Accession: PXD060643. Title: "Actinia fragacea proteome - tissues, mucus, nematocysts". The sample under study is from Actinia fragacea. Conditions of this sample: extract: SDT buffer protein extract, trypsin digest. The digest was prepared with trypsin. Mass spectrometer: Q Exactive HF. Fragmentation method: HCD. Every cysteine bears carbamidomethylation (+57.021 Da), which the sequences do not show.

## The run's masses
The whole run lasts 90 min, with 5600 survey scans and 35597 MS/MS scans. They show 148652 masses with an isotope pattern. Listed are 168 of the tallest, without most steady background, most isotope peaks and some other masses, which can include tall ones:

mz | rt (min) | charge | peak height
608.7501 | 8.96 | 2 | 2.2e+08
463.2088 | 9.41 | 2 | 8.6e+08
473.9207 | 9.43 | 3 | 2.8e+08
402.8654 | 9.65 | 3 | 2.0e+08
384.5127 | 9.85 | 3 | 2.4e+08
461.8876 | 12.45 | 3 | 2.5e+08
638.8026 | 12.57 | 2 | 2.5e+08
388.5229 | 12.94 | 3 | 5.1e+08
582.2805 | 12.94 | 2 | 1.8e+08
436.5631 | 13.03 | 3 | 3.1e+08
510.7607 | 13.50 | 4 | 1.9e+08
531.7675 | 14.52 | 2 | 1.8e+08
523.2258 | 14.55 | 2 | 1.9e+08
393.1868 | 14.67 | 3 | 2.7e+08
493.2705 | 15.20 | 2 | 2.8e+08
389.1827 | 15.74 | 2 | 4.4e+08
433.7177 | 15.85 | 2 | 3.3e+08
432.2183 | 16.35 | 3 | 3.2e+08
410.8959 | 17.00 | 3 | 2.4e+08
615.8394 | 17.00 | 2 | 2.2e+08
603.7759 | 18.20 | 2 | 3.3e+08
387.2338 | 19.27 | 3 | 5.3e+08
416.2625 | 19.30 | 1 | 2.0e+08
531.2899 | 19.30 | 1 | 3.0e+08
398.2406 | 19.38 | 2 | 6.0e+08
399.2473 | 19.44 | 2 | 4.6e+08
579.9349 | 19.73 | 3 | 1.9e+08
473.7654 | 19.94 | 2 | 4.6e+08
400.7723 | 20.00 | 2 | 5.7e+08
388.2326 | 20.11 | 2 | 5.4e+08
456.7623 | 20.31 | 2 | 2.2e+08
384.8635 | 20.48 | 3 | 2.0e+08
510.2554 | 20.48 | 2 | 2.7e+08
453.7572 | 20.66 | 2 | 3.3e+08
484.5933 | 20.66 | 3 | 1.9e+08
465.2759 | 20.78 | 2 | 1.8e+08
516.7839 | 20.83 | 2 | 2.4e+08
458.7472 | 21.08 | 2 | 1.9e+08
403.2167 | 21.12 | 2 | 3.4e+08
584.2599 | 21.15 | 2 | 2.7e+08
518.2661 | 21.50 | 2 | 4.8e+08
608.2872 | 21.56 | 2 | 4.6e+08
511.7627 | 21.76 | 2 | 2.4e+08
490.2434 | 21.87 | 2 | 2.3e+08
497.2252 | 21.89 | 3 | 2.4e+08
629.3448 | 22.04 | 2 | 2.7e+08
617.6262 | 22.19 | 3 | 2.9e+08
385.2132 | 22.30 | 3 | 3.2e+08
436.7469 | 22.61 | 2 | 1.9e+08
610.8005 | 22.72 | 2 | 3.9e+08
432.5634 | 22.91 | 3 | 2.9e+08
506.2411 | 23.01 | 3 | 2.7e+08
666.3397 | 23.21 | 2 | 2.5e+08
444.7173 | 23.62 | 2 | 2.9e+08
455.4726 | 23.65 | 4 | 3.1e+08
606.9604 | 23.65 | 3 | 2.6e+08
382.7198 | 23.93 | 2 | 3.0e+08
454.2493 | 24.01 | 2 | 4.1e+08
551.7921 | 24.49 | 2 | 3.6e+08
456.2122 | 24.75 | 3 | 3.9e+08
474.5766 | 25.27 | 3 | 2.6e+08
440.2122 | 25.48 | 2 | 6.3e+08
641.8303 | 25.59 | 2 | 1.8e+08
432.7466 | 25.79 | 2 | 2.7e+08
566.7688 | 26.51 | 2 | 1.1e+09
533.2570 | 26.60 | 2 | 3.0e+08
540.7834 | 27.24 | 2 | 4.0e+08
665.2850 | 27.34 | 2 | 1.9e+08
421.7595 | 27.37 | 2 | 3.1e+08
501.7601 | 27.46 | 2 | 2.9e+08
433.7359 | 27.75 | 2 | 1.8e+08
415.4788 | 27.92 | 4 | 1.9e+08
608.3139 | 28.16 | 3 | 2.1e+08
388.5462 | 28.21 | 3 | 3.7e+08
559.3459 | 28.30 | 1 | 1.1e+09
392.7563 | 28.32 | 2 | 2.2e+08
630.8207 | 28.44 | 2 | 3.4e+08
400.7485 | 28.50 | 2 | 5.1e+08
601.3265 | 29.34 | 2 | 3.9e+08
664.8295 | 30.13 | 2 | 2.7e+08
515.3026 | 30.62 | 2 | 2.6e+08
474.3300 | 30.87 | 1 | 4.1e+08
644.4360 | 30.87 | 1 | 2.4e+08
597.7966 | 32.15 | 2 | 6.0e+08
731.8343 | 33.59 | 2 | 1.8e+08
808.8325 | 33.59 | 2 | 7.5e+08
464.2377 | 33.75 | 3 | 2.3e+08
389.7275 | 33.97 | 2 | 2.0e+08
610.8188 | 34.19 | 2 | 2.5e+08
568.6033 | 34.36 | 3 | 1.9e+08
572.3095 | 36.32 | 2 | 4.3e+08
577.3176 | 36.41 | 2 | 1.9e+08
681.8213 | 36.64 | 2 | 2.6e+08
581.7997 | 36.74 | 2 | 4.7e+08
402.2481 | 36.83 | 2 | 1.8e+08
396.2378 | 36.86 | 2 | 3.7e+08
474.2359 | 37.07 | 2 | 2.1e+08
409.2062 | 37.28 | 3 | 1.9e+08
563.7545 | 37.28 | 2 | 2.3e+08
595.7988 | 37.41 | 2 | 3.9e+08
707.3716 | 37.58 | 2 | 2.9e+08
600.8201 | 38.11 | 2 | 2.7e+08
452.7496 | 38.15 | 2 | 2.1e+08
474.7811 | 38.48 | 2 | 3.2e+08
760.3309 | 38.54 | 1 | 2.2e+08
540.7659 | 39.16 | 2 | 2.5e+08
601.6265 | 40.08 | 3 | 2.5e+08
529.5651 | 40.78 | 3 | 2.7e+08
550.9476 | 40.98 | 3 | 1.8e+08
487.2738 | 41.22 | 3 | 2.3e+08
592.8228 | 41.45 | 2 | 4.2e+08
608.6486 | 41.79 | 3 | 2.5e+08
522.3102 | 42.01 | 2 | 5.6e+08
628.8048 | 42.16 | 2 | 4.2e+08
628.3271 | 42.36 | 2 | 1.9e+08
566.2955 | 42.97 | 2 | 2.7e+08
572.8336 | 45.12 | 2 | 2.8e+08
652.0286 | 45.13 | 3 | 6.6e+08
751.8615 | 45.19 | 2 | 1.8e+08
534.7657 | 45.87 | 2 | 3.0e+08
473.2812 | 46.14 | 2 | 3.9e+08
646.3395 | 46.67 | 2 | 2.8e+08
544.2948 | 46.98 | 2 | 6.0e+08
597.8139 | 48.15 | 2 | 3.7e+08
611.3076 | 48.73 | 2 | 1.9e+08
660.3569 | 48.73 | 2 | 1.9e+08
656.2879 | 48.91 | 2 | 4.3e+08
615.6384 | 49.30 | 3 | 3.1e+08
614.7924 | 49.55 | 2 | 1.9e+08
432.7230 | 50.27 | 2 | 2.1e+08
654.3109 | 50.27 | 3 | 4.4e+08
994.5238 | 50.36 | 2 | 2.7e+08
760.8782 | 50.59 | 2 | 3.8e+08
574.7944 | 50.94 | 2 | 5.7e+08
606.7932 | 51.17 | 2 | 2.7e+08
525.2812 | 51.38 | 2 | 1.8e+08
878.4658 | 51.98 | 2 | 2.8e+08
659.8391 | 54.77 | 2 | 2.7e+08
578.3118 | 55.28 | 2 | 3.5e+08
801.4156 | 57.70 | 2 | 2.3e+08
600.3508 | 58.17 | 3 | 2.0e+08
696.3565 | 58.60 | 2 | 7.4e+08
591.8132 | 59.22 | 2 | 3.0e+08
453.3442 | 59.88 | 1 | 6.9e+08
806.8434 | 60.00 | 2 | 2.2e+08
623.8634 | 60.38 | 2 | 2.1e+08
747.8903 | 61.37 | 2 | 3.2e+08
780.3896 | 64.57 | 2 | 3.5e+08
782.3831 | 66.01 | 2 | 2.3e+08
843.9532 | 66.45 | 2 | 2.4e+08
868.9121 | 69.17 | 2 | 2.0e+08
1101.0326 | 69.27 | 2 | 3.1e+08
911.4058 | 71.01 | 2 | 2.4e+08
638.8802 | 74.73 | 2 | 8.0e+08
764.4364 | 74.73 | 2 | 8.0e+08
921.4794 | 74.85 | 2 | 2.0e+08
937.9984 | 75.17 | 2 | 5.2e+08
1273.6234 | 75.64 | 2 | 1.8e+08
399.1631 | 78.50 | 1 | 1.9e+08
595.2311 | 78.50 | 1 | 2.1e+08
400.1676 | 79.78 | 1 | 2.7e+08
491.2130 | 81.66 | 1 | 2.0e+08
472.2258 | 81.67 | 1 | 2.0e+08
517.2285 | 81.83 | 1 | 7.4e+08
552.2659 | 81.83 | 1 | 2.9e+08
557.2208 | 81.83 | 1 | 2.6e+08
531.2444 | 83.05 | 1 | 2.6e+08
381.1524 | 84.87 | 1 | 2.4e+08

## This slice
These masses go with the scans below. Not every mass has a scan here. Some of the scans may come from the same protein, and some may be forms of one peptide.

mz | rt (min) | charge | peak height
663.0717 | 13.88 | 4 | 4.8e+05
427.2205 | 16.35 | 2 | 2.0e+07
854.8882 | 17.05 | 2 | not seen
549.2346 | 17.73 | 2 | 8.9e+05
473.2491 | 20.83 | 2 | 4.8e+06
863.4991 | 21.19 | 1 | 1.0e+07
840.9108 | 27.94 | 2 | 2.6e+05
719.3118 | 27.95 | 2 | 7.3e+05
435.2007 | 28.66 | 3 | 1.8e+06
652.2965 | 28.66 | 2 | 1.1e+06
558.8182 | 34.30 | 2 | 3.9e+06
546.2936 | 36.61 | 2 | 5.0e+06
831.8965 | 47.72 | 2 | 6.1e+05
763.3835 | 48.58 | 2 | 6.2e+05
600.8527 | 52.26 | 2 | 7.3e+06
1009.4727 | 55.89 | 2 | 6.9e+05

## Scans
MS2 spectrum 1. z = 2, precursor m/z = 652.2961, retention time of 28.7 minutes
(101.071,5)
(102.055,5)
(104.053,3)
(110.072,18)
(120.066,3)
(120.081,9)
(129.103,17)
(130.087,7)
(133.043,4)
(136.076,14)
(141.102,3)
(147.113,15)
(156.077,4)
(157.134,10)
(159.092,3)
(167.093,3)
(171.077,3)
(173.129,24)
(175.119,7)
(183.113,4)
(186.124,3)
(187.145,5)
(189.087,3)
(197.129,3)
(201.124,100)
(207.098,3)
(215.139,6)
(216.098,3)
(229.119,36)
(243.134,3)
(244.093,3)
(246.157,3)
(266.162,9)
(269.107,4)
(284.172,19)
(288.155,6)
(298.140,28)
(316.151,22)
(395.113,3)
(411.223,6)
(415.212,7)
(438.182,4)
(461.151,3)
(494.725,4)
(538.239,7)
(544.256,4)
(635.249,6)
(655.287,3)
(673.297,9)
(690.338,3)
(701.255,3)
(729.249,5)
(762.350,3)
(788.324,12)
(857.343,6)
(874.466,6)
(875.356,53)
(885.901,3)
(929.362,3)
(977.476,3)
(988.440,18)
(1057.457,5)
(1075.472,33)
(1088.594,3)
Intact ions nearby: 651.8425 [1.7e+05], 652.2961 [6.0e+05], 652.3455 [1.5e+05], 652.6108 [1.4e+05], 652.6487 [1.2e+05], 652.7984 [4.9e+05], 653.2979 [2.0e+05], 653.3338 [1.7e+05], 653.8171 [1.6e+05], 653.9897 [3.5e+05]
Peptide: DLSLSDEEMHK [confident, 99%]
Marked peaks: imm E (102.055); imm M (104.053); imm H (110.072); y1-H2O+ (129.103); y1-NH3+ (130.087); y1+ (147.113); a2+ (201.124); b2+ (229.119); y2-H2O+ (266.162); int. MH (269.107); y2+ (284.172); a3+ (288.155); b3-H2O+ (298.140); b3+ (316.151); b4-H2O+ (411.223); y3+ (415.212); y7++ (438.182); int. SDEE (461.151); y8++ (494.725); y9++ (538.239); y4+ (544.256); y5-H2O+ (655.287); y5+ (673.297); y6+ (788.324); y7-H2O+ (857.343); y7+ (875.356); y8+ (988.440); y9-H2O+ (1057.457); y9+ (1075.472)

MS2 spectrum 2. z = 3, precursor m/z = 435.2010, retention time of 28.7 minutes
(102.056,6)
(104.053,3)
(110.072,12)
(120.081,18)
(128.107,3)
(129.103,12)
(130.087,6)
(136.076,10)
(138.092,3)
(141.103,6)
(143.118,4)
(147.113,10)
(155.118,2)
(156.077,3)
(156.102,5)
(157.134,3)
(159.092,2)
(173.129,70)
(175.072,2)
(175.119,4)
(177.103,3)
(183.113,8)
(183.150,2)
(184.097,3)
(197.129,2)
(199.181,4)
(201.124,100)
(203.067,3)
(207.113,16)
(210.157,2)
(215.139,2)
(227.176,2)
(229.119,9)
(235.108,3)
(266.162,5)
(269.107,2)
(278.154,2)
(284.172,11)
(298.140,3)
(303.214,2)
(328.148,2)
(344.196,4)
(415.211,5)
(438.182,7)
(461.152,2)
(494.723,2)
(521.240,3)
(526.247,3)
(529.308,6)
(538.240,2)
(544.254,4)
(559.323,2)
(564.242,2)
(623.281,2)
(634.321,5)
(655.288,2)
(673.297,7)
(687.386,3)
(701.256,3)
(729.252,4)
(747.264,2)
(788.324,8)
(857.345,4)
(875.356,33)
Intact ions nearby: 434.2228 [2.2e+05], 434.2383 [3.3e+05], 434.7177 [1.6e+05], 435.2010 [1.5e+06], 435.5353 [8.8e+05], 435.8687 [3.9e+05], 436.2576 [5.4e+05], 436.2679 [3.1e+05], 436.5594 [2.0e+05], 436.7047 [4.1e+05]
Same neutral mass as scan 1, at another charge and at about the same time. Recurring here: that scan's y3+, y4+, y5+, y6+, y7+, y7++, y8++ and y9++.
Peptide: DLSLSDEEMHK [confident, 99%]
Marked peaks: imm E (102.056); imm M (104.053); imm H (110.072); y1-H2O+ (129.103); y1-NH3+ (130.087); y1+ (147.113); int. SD-CO (175.072); a2+ (201.124); int. SD (203.067); b2+ (229.119); y2-H2O+ (266.162); int. MH (269.107); y2+ (284.172); b3-H2O+ (298.140); y5-H2O++ (328.148); y3+ (415.211); y7++ (438.182); int. SDEE (461.152); y8++ (494.723); y4-H2O+ (526.247); y9++ (538.240); y4+ (544.254); y5-H2O+ (655.288); y5+ (673.297); y6+ (788.324); y7-H2O+ (857.345); y7+ (875.356)

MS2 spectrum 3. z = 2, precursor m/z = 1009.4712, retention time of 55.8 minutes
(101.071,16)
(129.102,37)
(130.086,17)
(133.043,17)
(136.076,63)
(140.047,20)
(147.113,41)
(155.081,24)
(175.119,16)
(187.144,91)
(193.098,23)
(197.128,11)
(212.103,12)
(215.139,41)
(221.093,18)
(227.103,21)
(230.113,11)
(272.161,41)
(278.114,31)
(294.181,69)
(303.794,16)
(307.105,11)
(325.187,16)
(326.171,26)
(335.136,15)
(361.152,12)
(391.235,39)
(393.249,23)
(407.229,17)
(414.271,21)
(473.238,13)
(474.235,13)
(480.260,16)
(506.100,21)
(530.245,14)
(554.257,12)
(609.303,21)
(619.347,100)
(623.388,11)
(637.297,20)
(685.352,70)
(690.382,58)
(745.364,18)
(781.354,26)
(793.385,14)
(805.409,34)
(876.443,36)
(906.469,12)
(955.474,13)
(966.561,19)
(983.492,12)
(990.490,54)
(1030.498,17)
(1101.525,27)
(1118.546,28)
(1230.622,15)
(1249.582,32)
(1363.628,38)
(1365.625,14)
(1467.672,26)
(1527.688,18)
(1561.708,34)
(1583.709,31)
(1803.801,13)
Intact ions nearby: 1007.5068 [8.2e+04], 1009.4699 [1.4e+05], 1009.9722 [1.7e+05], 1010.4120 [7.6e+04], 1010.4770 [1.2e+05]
Peptide: TIGYGYNMQNADAPEVFK [confident, 99%]
Marked peaks: imm Q (101.071); y1-H2O+ (129.102); y1-NH3+ (130.086); imm Y (136.076); y1+ (147.113); a2+ (187.144); int. GY-CO (193.098); b2-H2O+ (197.128); b2+ (215.139); int. GY (221.093); int. PE (227.103); b3+ (272.161); int. YN (278.114); y2+ (294.181); int. PEV (326.171); int. GYN (335.136); y3+ (393.249); int. PEVF (473.238); b5-H2O+ (474.235); y5+ (619.347); b6-H2O+ (637.297); y6+ (690.382); y7+ (805.409); y8+ (876.443); y9+ (990.490); y10-NH3+ (1101.525); y10+ (1118.546); y11+ (1249.582); y12+ (1363.628); y14+ (1583.709); y16+ (1803.801)

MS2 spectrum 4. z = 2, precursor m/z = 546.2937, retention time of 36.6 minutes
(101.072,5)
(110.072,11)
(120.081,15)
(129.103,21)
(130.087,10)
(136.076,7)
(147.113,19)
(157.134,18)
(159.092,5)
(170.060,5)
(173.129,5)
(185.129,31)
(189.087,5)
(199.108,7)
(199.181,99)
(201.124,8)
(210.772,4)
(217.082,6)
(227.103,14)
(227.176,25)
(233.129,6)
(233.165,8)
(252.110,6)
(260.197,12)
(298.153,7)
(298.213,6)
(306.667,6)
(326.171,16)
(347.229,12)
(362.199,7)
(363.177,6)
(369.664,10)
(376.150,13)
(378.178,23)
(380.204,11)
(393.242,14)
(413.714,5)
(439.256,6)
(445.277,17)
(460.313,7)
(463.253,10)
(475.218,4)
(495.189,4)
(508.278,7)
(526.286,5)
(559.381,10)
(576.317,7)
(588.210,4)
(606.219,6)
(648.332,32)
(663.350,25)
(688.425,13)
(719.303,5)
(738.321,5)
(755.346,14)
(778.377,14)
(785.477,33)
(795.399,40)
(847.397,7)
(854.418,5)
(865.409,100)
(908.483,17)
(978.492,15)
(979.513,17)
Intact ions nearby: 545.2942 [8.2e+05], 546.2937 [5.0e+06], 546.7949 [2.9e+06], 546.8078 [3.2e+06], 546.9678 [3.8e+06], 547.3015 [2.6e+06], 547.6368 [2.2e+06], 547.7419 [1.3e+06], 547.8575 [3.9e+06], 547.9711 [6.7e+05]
Peptide: LLSDSMGQLK [confident, 99%]
Marked peaks: imm Q (101.072); y1-H2O+ (129.103); y1-NH3+ (130.087); y1+ (147.113); a2+ (199.181); b2+ (227.176); y2+ (260.197); y4+ (445.277); y5+ (576.317); y6+ (663.350); y7+ (778.377); y8-H2O+ (847.397); y8+ (865.409); y9+ (978.492)
Another precursor seems to contribute: KNHPYDVPEVISLK, charge 3, m/z 546.97; its peaks: y3+ (347.229); b3+ (380.204); y4+ (460.313); y5+ (559.381); y6+ (688.425); b6+ (755.346); y7+ (785.477); b7+ (854.418)

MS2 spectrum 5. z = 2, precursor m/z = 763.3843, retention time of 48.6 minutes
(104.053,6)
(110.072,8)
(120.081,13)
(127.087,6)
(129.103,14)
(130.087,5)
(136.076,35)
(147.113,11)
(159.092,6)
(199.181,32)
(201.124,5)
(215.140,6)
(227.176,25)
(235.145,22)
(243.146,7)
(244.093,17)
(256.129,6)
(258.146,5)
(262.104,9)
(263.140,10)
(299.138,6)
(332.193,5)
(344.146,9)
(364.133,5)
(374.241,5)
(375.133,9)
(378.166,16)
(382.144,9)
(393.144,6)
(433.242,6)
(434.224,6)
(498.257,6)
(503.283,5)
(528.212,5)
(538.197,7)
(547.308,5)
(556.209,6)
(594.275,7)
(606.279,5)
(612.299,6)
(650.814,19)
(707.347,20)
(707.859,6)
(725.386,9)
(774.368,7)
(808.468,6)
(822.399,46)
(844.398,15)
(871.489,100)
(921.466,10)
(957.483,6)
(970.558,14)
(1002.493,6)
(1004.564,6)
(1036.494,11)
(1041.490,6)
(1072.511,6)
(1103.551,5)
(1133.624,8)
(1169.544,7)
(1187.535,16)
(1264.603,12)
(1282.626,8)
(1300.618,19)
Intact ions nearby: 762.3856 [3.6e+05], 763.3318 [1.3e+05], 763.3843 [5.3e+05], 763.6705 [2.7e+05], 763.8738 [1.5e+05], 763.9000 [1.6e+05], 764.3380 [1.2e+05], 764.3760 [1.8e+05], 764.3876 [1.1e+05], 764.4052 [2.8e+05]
Peptide: SSSMYVPGTLENIK [confident, 99%]
Marked peaks: imm M (104.053); y1-H2O+ (129.103); y1-NH3+ (130.087); imm Y (136.076); y1+ (147.113); b3-H2O+ (244.093); int. PGT (256.129); b3+ (262.104); int. SMY-H2O (364.133); y3+ (374.241); b4-H2O+ (375.133); int. SMY (382.144); b4+ (393.144); int. PGTLE (498.257); y4+ (503.283); a5+ (528.212); b5-H2O+ (538.197); b5+ (556.209); int. PGTLEN (612.299); y8+ (871.489); y9+ (970.558); y10+ (1133.624)

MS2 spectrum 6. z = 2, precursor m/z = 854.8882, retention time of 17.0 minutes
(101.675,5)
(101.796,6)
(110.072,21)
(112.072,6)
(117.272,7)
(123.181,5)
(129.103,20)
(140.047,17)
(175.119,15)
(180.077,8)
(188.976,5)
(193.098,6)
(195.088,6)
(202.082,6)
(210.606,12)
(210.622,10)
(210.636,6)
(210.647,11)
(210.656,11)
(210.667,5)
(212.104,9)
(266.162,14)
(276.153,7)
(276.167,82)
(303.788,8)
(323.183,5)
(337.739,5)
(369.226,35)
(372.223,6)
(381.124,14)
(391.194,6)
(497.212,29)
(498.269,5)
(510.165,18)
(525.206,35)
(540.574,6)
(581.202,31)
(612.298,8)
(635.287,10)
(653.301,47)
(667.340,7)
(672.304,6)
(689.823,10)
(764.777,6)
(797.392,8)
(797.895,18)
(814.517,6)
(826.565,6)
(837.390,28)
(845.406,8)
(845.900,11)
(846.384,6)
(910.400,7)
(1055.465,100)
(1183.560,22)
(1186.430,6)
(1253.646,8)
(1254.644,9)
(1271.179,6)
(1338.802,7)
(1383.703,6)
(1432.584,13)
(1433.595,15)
Peptide: SNEGHKPCMYLDTR at M+1 [confident, 99%]
Marked peaks: imm H (110.072); y1+ (175.119); int. GH (195.088); b2+ (202.082); int. HK (266.162); y2+ (276.167); int. GHK (323.183); y3+ (391.194); a5+ (497.212); b5+ (525.206); b6-H2O+ (635.287); b6+ (653.301); y5+ (667.340); y8+ (1055.465); y9+ (1183.560)

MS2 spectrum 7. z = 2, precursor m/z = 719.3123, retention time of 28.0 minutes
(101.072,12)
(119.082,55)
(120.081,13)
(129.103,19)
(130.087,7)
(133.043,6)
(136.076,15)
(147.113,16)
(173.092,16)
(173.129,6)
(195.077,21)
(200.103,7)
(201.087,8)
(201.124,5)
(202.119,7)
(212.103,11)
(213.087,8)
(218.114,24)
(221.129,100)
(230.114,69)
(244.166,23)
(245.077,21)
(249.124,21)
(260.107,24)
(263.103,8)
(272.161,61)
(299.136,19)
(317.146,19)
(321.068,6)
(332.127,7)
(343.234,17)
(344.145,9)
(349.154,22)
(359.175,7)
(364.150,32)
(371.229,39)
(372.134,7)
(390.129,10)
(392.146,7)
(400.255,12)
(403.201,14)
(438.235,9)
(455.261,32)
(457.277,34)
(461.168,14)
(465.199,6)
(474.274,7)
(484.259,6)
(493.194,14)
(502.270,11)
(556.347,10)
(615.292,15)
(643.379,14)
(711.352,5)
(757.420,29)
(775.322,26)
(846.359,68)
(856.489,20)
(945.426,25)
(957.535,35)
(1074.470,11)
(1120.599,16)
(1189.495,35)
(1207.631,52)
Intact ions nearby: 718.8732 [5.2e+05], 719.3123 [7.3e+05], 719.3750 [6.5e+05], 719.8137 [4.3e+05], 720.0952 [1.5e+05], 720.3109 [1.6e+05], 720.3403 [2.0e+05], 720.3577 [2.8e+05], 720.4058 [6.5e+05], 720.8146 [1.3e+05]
Peptide: TFN(+0.98)EVACCPNPK [confident, 99%]
Marked peaks: imm F (120.081); y1-H2O+ (129.103); y1-NH3+ (130.087); imm C(cam) (133.043); y1+ (147.113); a2+ (221.129); y2+ (244.166); b2+ (249.124); int. N(+0.98)EV (344.145); b3+ (364.150); int. CPN (372.134); int. FN(+0.98)E (392.146); y4-NH3+ (438.235); y4+ (455.261); a4+ (465.199); b4+ (493.194); y5+ (615.292); y6+ (775.322); y7+ (846.359); y8+ (945.426); y9+ (1074.470); y10+ (1189.495)

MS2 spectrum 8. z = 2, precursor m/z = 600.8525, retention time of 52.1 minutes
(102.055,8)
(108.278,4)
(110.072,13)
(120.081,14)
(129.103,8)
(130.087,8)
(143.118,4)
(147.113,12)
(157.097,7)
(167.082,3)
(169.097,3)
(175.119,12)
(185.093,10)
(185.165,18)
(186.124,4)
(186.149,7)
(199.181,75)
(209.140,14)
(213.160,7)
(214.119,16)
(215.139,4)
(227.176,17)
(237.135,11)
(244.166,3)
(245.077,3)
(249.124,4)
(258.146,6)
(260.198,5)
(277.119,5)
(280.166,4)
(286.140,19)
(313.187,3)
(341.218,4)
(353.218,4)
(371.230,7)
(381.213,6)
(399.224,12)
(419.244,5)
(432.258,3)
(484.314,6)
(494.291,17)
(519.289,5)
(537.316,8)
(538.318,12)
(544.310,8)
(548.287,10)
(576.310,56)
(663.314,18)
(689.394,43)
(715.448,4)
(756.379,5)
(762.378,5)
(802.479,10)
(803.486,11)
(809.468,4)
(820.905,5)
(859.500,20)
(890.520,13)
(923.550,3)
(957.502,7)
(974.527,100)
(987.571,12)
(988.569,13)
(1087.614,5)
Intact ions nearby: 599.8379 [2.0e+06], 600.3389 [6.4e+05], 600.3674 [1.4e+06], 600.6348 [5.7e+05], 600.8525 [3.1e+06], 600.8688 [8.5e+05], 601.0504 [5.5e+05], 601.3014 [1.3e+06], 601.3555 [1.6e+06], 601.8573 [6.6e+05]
Peptide: LLN(+0.98)GLLGSSVAR [confident, 99%]
Marked peaks: y1+ (175.119); a2+ (199.181); b2+ (227.176); int. LGS (258.146); int. LN(+0.98)G (286.140); int. GLLG (341.218); a4+ (371.230); b4-H2O+ (381.213); b4+ (399.224); y4+ (432.258); y5+ (519.289); y11++ (544.310); y6+ (576.310); y7+ (689.394); y8+ (802.479); y9+ (859.500); y10-NH3+ (957.502); y10+ (974.527); y11+ (1087.614)

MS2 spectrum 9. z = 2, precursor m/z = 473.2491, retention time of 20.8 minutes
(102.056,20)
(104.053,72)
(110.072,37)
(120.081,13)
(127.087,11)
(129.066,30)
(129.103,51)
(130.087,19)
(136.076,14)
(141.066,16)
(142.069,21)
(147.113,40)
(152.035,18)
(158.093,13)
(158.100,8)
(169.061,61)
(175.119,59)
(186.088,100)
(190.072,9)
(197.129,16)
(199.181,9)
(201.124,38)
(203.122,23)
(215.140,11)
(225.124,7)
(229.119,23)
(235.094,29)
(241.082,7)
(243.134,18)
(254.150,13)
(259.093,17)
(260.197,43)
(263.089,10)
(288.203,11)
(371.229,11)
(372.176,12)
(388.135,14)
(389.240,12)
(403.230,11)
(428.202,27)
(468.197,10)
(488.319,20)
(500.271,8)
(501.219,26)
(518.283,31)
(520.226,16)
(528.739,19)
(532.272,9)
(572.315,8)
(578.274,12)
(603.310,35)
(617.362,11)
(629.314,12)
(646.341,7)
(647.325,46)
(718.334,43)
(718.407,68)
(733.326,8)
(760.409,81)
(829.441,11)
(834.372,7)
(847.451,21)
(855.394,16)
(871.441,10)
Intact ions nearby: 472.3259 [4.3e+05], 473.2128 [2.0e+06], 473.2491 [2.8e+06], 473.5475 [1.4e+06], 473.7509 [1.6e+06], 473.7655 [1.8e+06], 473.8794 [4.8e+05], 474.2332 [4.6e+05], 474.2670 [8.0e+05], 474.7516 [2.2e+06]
Peptide: GQLEEEIK [confident, 99%]
Marked peaks: imm E (102.056); y1-H2O+ (129.103); y1-NH3+ (130.087); y1+ (147.113); a2+ (158.093); b2-NH3+ (169.061); b2+ (186.088); y2+ (260.197); y3-H2O+ (371.229); int. LEE (372.176); int. EEE (388.135); y3+ (389.240); y4-H2O+ (500.271); int. LEEE (501.219); y4+ (518.283); y5-H2O+ (629.314); y5+ (647.325); y6+ (760.409); y7-NH3+ (871.441)
Another precursor seems to contribute: VETETVIR, charge 2, m/z 473.77; its peaks: y1+ (175.119); b2+ (229.119); y2+ (288.203); y4+ (488.319); y5+ (617.362); y6+ (718.407); y7+ (847.451)

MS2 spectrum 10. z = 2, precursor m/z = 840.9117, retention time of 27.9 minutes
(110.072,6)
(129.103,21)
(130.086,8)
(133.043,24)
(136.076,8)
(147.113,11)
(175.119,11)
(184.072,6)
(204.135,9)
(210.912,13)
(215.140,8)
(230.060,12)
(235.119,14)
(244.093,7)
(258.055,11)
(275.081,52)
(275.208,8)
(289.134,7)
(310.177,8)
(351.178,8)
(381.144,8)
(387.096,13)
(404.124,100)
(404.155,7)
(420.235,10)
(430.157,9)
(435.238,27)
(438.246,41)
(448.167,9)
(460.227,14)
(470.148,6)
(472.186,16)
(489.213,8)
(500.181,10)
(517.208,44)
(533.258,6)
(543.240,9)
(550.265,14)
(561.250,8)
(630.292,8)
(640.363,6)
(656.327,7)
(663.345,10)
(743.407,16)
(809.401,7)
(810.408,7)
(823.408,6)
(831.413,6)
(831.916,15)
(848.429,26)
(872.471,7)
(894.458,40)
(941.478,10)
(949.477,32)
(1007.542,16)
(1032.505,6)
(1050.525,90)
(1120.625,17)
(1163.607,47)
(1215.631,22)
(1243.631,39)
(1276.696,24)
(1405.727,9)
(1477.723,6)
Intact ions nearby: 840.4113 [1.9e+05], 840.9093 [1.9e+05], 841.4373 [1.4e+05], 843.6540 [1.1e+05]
Peptide: CNELLTTGQLDCKK at M+1 [confident, 99%]
Marked peaks: y1-H2O+ (129.103); y1-NH3+ (130.086); a1+ (133.043); y1+ (147.113); int. LT (215.140); int. NE (244.093); b2-NH3+ (258.055); b2+ (275.081); y2+ (275.208); int. CK (289.134); b3-NH3+ (387.096); b3+ (404.124); y3+ (435.238); a4+ (489.213); b4-NH3+ (500.181); b4+ (517.208); y4+ (550.265); b5+ (630.292); y5+ (663.345); y7+ (848.429); y8+ (949.477); y9+ (1050.525); y10+ (1163.607); y11+ (1276.696); y12+ (1405.727)

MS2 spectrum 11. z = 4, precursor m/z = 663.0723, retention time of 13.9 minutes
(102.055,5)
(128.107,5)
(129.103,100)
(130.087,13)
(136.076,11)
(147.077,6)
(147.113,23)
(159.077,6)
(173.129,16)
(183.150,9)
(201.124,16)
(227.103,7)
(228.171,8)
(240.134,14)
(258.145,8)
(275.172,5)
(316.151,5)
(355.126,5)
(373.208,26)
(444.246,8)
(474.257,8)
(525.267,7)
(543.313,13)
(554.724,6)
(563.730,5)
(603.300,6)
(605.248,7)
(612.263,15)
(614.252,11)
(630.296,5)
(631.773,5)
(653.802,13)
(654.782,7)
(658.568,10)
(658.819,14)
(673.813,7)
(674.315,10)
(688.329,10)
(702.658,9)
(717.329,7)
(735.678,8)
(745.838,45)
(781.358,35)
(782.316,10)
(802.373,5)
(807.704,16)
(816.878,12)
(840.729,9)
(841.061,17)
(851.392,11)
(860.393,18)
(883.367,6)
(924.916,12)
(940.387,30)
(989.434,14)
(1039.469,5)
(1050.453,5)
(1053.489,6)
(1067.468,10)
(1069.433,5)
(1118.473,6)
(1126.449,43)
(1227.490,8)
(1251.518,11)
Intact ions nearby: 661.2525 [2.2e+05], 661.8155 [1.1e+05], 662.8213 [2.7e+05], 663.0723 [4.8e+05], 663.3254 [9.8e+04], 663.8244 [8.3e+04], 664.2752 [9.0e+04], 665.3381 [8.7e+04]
Peptide: not identified

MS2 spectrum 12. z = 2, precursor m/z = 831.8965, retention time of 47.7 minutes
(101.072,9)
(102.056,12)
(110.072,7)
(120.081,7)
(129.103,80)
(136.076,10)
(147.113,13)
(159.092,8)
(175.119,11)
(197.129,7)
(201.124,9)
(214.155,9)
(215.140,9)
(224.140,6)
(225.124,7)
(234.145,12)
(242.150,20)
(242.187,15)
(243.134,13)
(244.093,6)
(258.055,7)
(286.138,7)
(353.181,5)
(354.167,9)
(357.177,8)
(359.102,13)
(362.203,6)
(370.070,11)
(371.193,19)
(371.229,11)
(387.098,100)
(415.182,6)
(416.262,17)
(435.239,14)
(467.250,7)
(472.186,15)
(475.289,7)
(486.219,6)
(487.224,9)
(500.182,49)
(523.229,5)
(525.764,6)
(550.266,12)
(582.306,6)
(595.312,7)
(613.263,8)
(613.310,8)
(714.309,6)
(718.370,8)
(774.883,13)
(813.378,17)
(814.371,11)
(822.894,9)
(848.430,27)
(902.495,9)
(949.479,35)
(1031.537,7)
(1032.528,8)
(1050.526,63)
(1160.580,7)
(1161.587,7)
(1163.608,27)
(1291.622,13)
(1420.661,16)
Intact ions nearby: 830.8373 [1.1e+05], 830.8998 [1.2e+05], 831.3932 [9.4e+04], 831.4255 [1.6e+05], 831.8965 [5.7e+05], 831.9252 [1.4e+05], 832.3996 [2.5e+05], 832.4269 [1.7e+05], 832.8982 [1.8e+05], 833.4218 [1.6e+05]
Peptide: CN(-17.03)ELLTTGQLDCKK [leaning, 75%]; or something else [doubtful, 25%]
Marked peaks: imm Q (101.072); imm E (102.056); y1-H2O+ (129.103); y1+ (147.113); int. LT-H2O (197.129); int. QL-CO (214.155); int. LT (215.140); int. EL-H2O (225.124); int. QL (242.150); int. EL (243.134); b2+ (258.055); int. QLD (357.177); a3+ (359.102); b3-NH3+ (370.070); b3+ (387.098); y3+ (435.239); a4+ (472.186); b4+ (500.182); y9++ (525.764); y4+ (550.266); y10++ (582.306); b5+ (613.263); b6+ (714.309); prec-H2O++ (822.894); y7+ (848.430); y8+ (949.479); y9+ (1050.526); y10+ (1163.608)

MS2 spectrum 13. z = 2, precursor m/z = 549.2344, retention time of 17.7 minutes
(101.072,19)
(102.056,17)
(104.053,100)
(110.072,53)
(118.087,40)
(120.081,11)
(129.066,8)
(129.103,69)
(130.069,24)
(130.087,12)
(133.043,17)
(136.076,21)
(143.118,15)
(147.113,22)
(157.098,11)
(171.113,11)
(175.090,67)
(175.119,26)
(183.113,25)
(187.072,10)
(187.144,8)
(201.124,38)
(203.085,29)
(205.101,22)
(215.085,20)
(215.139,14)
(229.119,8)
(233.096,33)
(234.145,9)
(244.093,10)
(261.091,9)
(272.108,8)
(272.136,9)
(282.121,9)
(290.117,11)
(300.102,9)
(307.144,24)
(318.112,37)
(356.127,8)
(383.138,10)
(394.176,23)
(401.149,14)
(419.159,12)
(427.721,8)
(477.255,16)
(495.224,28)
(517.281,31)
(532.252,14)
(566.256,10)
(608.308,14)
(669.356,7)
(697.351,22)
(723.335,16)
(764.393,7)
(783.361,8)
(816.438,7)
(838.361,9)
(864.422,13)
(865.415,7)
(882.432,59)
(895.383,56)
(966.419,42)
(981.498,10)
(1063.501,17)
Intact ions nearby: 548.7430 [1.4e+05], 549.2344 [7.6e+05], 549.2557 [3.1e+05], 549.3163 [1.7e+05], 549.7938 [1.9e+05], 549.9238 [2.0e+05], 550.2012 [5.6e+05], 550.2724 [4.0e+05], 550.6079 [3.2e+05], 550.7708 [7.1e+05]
Peptide: MAGDDLTCSK [confident, 99%]
Marked peaks: imm M (104.053); y1-H2O+ (129.103); y1-NH3+ (130.087); imm C(cam) (133.043); y1+ (147.113); a2+ (175.090); b2+ (203.085); y2+ (234.145); int. AGD (244.093); y3+ (394.176); y4+ (495.224); y5+ (608.308); y6+ (723.335); y7+ (838.361); y8+ (895.383); y9+ (966.419)

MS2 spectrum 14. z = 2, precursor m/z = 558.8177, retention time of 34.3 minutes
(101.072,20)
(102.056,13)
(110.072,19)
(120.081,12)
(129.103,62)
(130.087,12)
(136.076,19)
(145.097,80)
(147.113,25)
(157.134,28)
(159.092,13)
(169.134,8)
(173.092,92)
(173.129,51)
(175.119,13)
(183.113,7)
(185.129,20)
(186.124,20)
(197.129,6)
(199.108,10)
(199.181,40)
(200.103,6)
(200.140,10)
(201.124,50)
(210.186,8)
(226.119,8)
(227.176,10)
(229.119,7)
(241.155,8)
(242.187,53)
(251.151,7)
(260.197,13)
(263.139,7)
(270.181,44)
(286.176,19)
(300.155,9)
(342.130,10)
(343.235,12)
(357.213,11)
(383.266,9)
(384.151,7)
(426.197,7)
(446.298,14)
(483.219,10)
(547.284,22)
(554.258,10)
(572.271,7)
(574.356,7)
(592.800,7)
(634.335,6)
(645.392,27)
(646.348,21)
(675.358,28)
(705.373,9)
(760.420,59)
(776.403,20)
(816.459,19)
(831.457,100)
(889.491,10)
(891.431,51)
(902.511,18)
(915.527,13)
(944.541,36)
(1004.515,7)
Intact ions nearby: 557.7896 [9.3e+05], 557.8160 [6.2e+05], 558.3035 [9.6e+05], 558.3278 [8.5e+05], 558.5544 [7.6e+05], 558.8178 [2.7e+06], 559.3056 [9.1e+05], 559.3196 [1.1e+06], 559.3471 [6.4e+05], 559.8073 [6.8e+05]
Peptide: TAIADAQSVIK [confident, 99%]
Marked peaks: imm Q (101.072); y1-H2O+ (129.103); y1-NH3+ (130.087); a2+ (145.097); y1+ (147.113); b2+ (173.092); y2-H2O+ (242.187); y2+ (260.197); b3+ (286.176); int. IAD (300.155); b4+ (357.213); y4+ (446.298); y5+ (574.356); y6+ (645.392); y7+ (760.420); y8+ (831.457); y9+ (944.541)
Another precursor seems to contribute: IIDTPQFQR, charge 2, m/z 559.31; its peaks: y1+ (175.119); b2+ (227.176); y5+ (675.358); y6+ (776.403); y7+ (891.431); y8+ (1004.515)

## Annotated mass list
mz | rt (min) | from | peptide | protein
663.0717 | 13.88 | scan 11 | no label | -
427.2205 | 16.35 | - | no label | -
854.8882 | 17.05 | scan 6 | SNEGHKPCMYLDTR at M+1 | Uncharacterized protein LOC116305247 (A0A6P8IUJ8)
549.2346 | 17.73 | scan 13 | MAGDDLTCSK | Uncharacterized protein LOC116305247 (A0A6P8IUJ8)
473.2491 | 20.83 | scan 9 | GQLEEEIK | Prefoldin subunit 5-like isoform X1 (A0A6P8HGW3)
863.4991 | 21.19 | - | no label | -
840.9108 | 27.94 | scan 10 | CNELLTTGQLDCKK at M+1 | Uncharacterized protein LOC116294269 (A0A6P8HYE6)
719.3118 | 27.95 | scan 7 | TFN(+0.98)EVACCPNPK | Uncharacterized protein LOC116305247 (A0A6P8IUJ8)
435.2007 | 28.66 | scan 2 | DLSLSDEEMHK | Uncharacterized protein LOC116292849 (A0A6P8HTP1)
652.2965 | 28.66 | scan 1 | DLSLSDEEMHK | Uncharacterized protein LOC116292849 (A0A6P8HTP1)
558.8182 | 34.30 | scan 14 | TAIADAQSVIK | Uncharacterized protein LOC116305247 (A0A6P8IUJ8)
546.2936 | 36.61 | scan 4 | LLSDSMGQLK | Prefoldin subunit 5-like isoform X1 (A0A6P8HGW3)
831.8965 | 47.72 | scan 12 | CN(-17.03)ELLTTGQLDCKK (uncertain) | Uncharacterized protein LOC116294269 (A0A6P8HYE6), if the peptide is right
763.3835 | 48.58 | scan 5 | SSSMYVPGTLENIK | Prefoldin subunit 5-like isoform X1 (A0A6P8HGW3)
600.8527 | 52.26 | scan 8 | LLN(+0.98)GLLGSSVAR | Uncharacterized protein LOC116292849 (A0A6P8HTP1)
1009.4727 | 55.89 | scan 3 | TIGYGYNMQNADAPEVFK | Uncharacterized protein LOC116305247 (A0A6P8IUJ8)

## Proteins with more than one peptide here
- Scans 1, 2 and 8: 2 peptides of Uncharacterized protein LOC116292849 (LOC116292849, A0A6P8HTP1, Actinia tenebrosa). These scans cover residues 34-44 and 100-111 of its 174 residues.
- Scans 3, 6, 7, 13 and 14: 5 peptides of Uncharacterized protein LOC116305247 (LOC116305247, A0A6P8IUJ8, Actinia tenebrosa). These scans cover residues 31-44, 48-65, 110-120, 162-171 and 232-243 of its 307 residues.
- Scans 4, 5 and 9: 3 peptides of Prefoldin subunit 5-like isoform X1 (LOC116289090, A0A6P8HGW3, Actinia tenebrosa). These scans cover residues 21-38 and 68-81 of its 154 residues.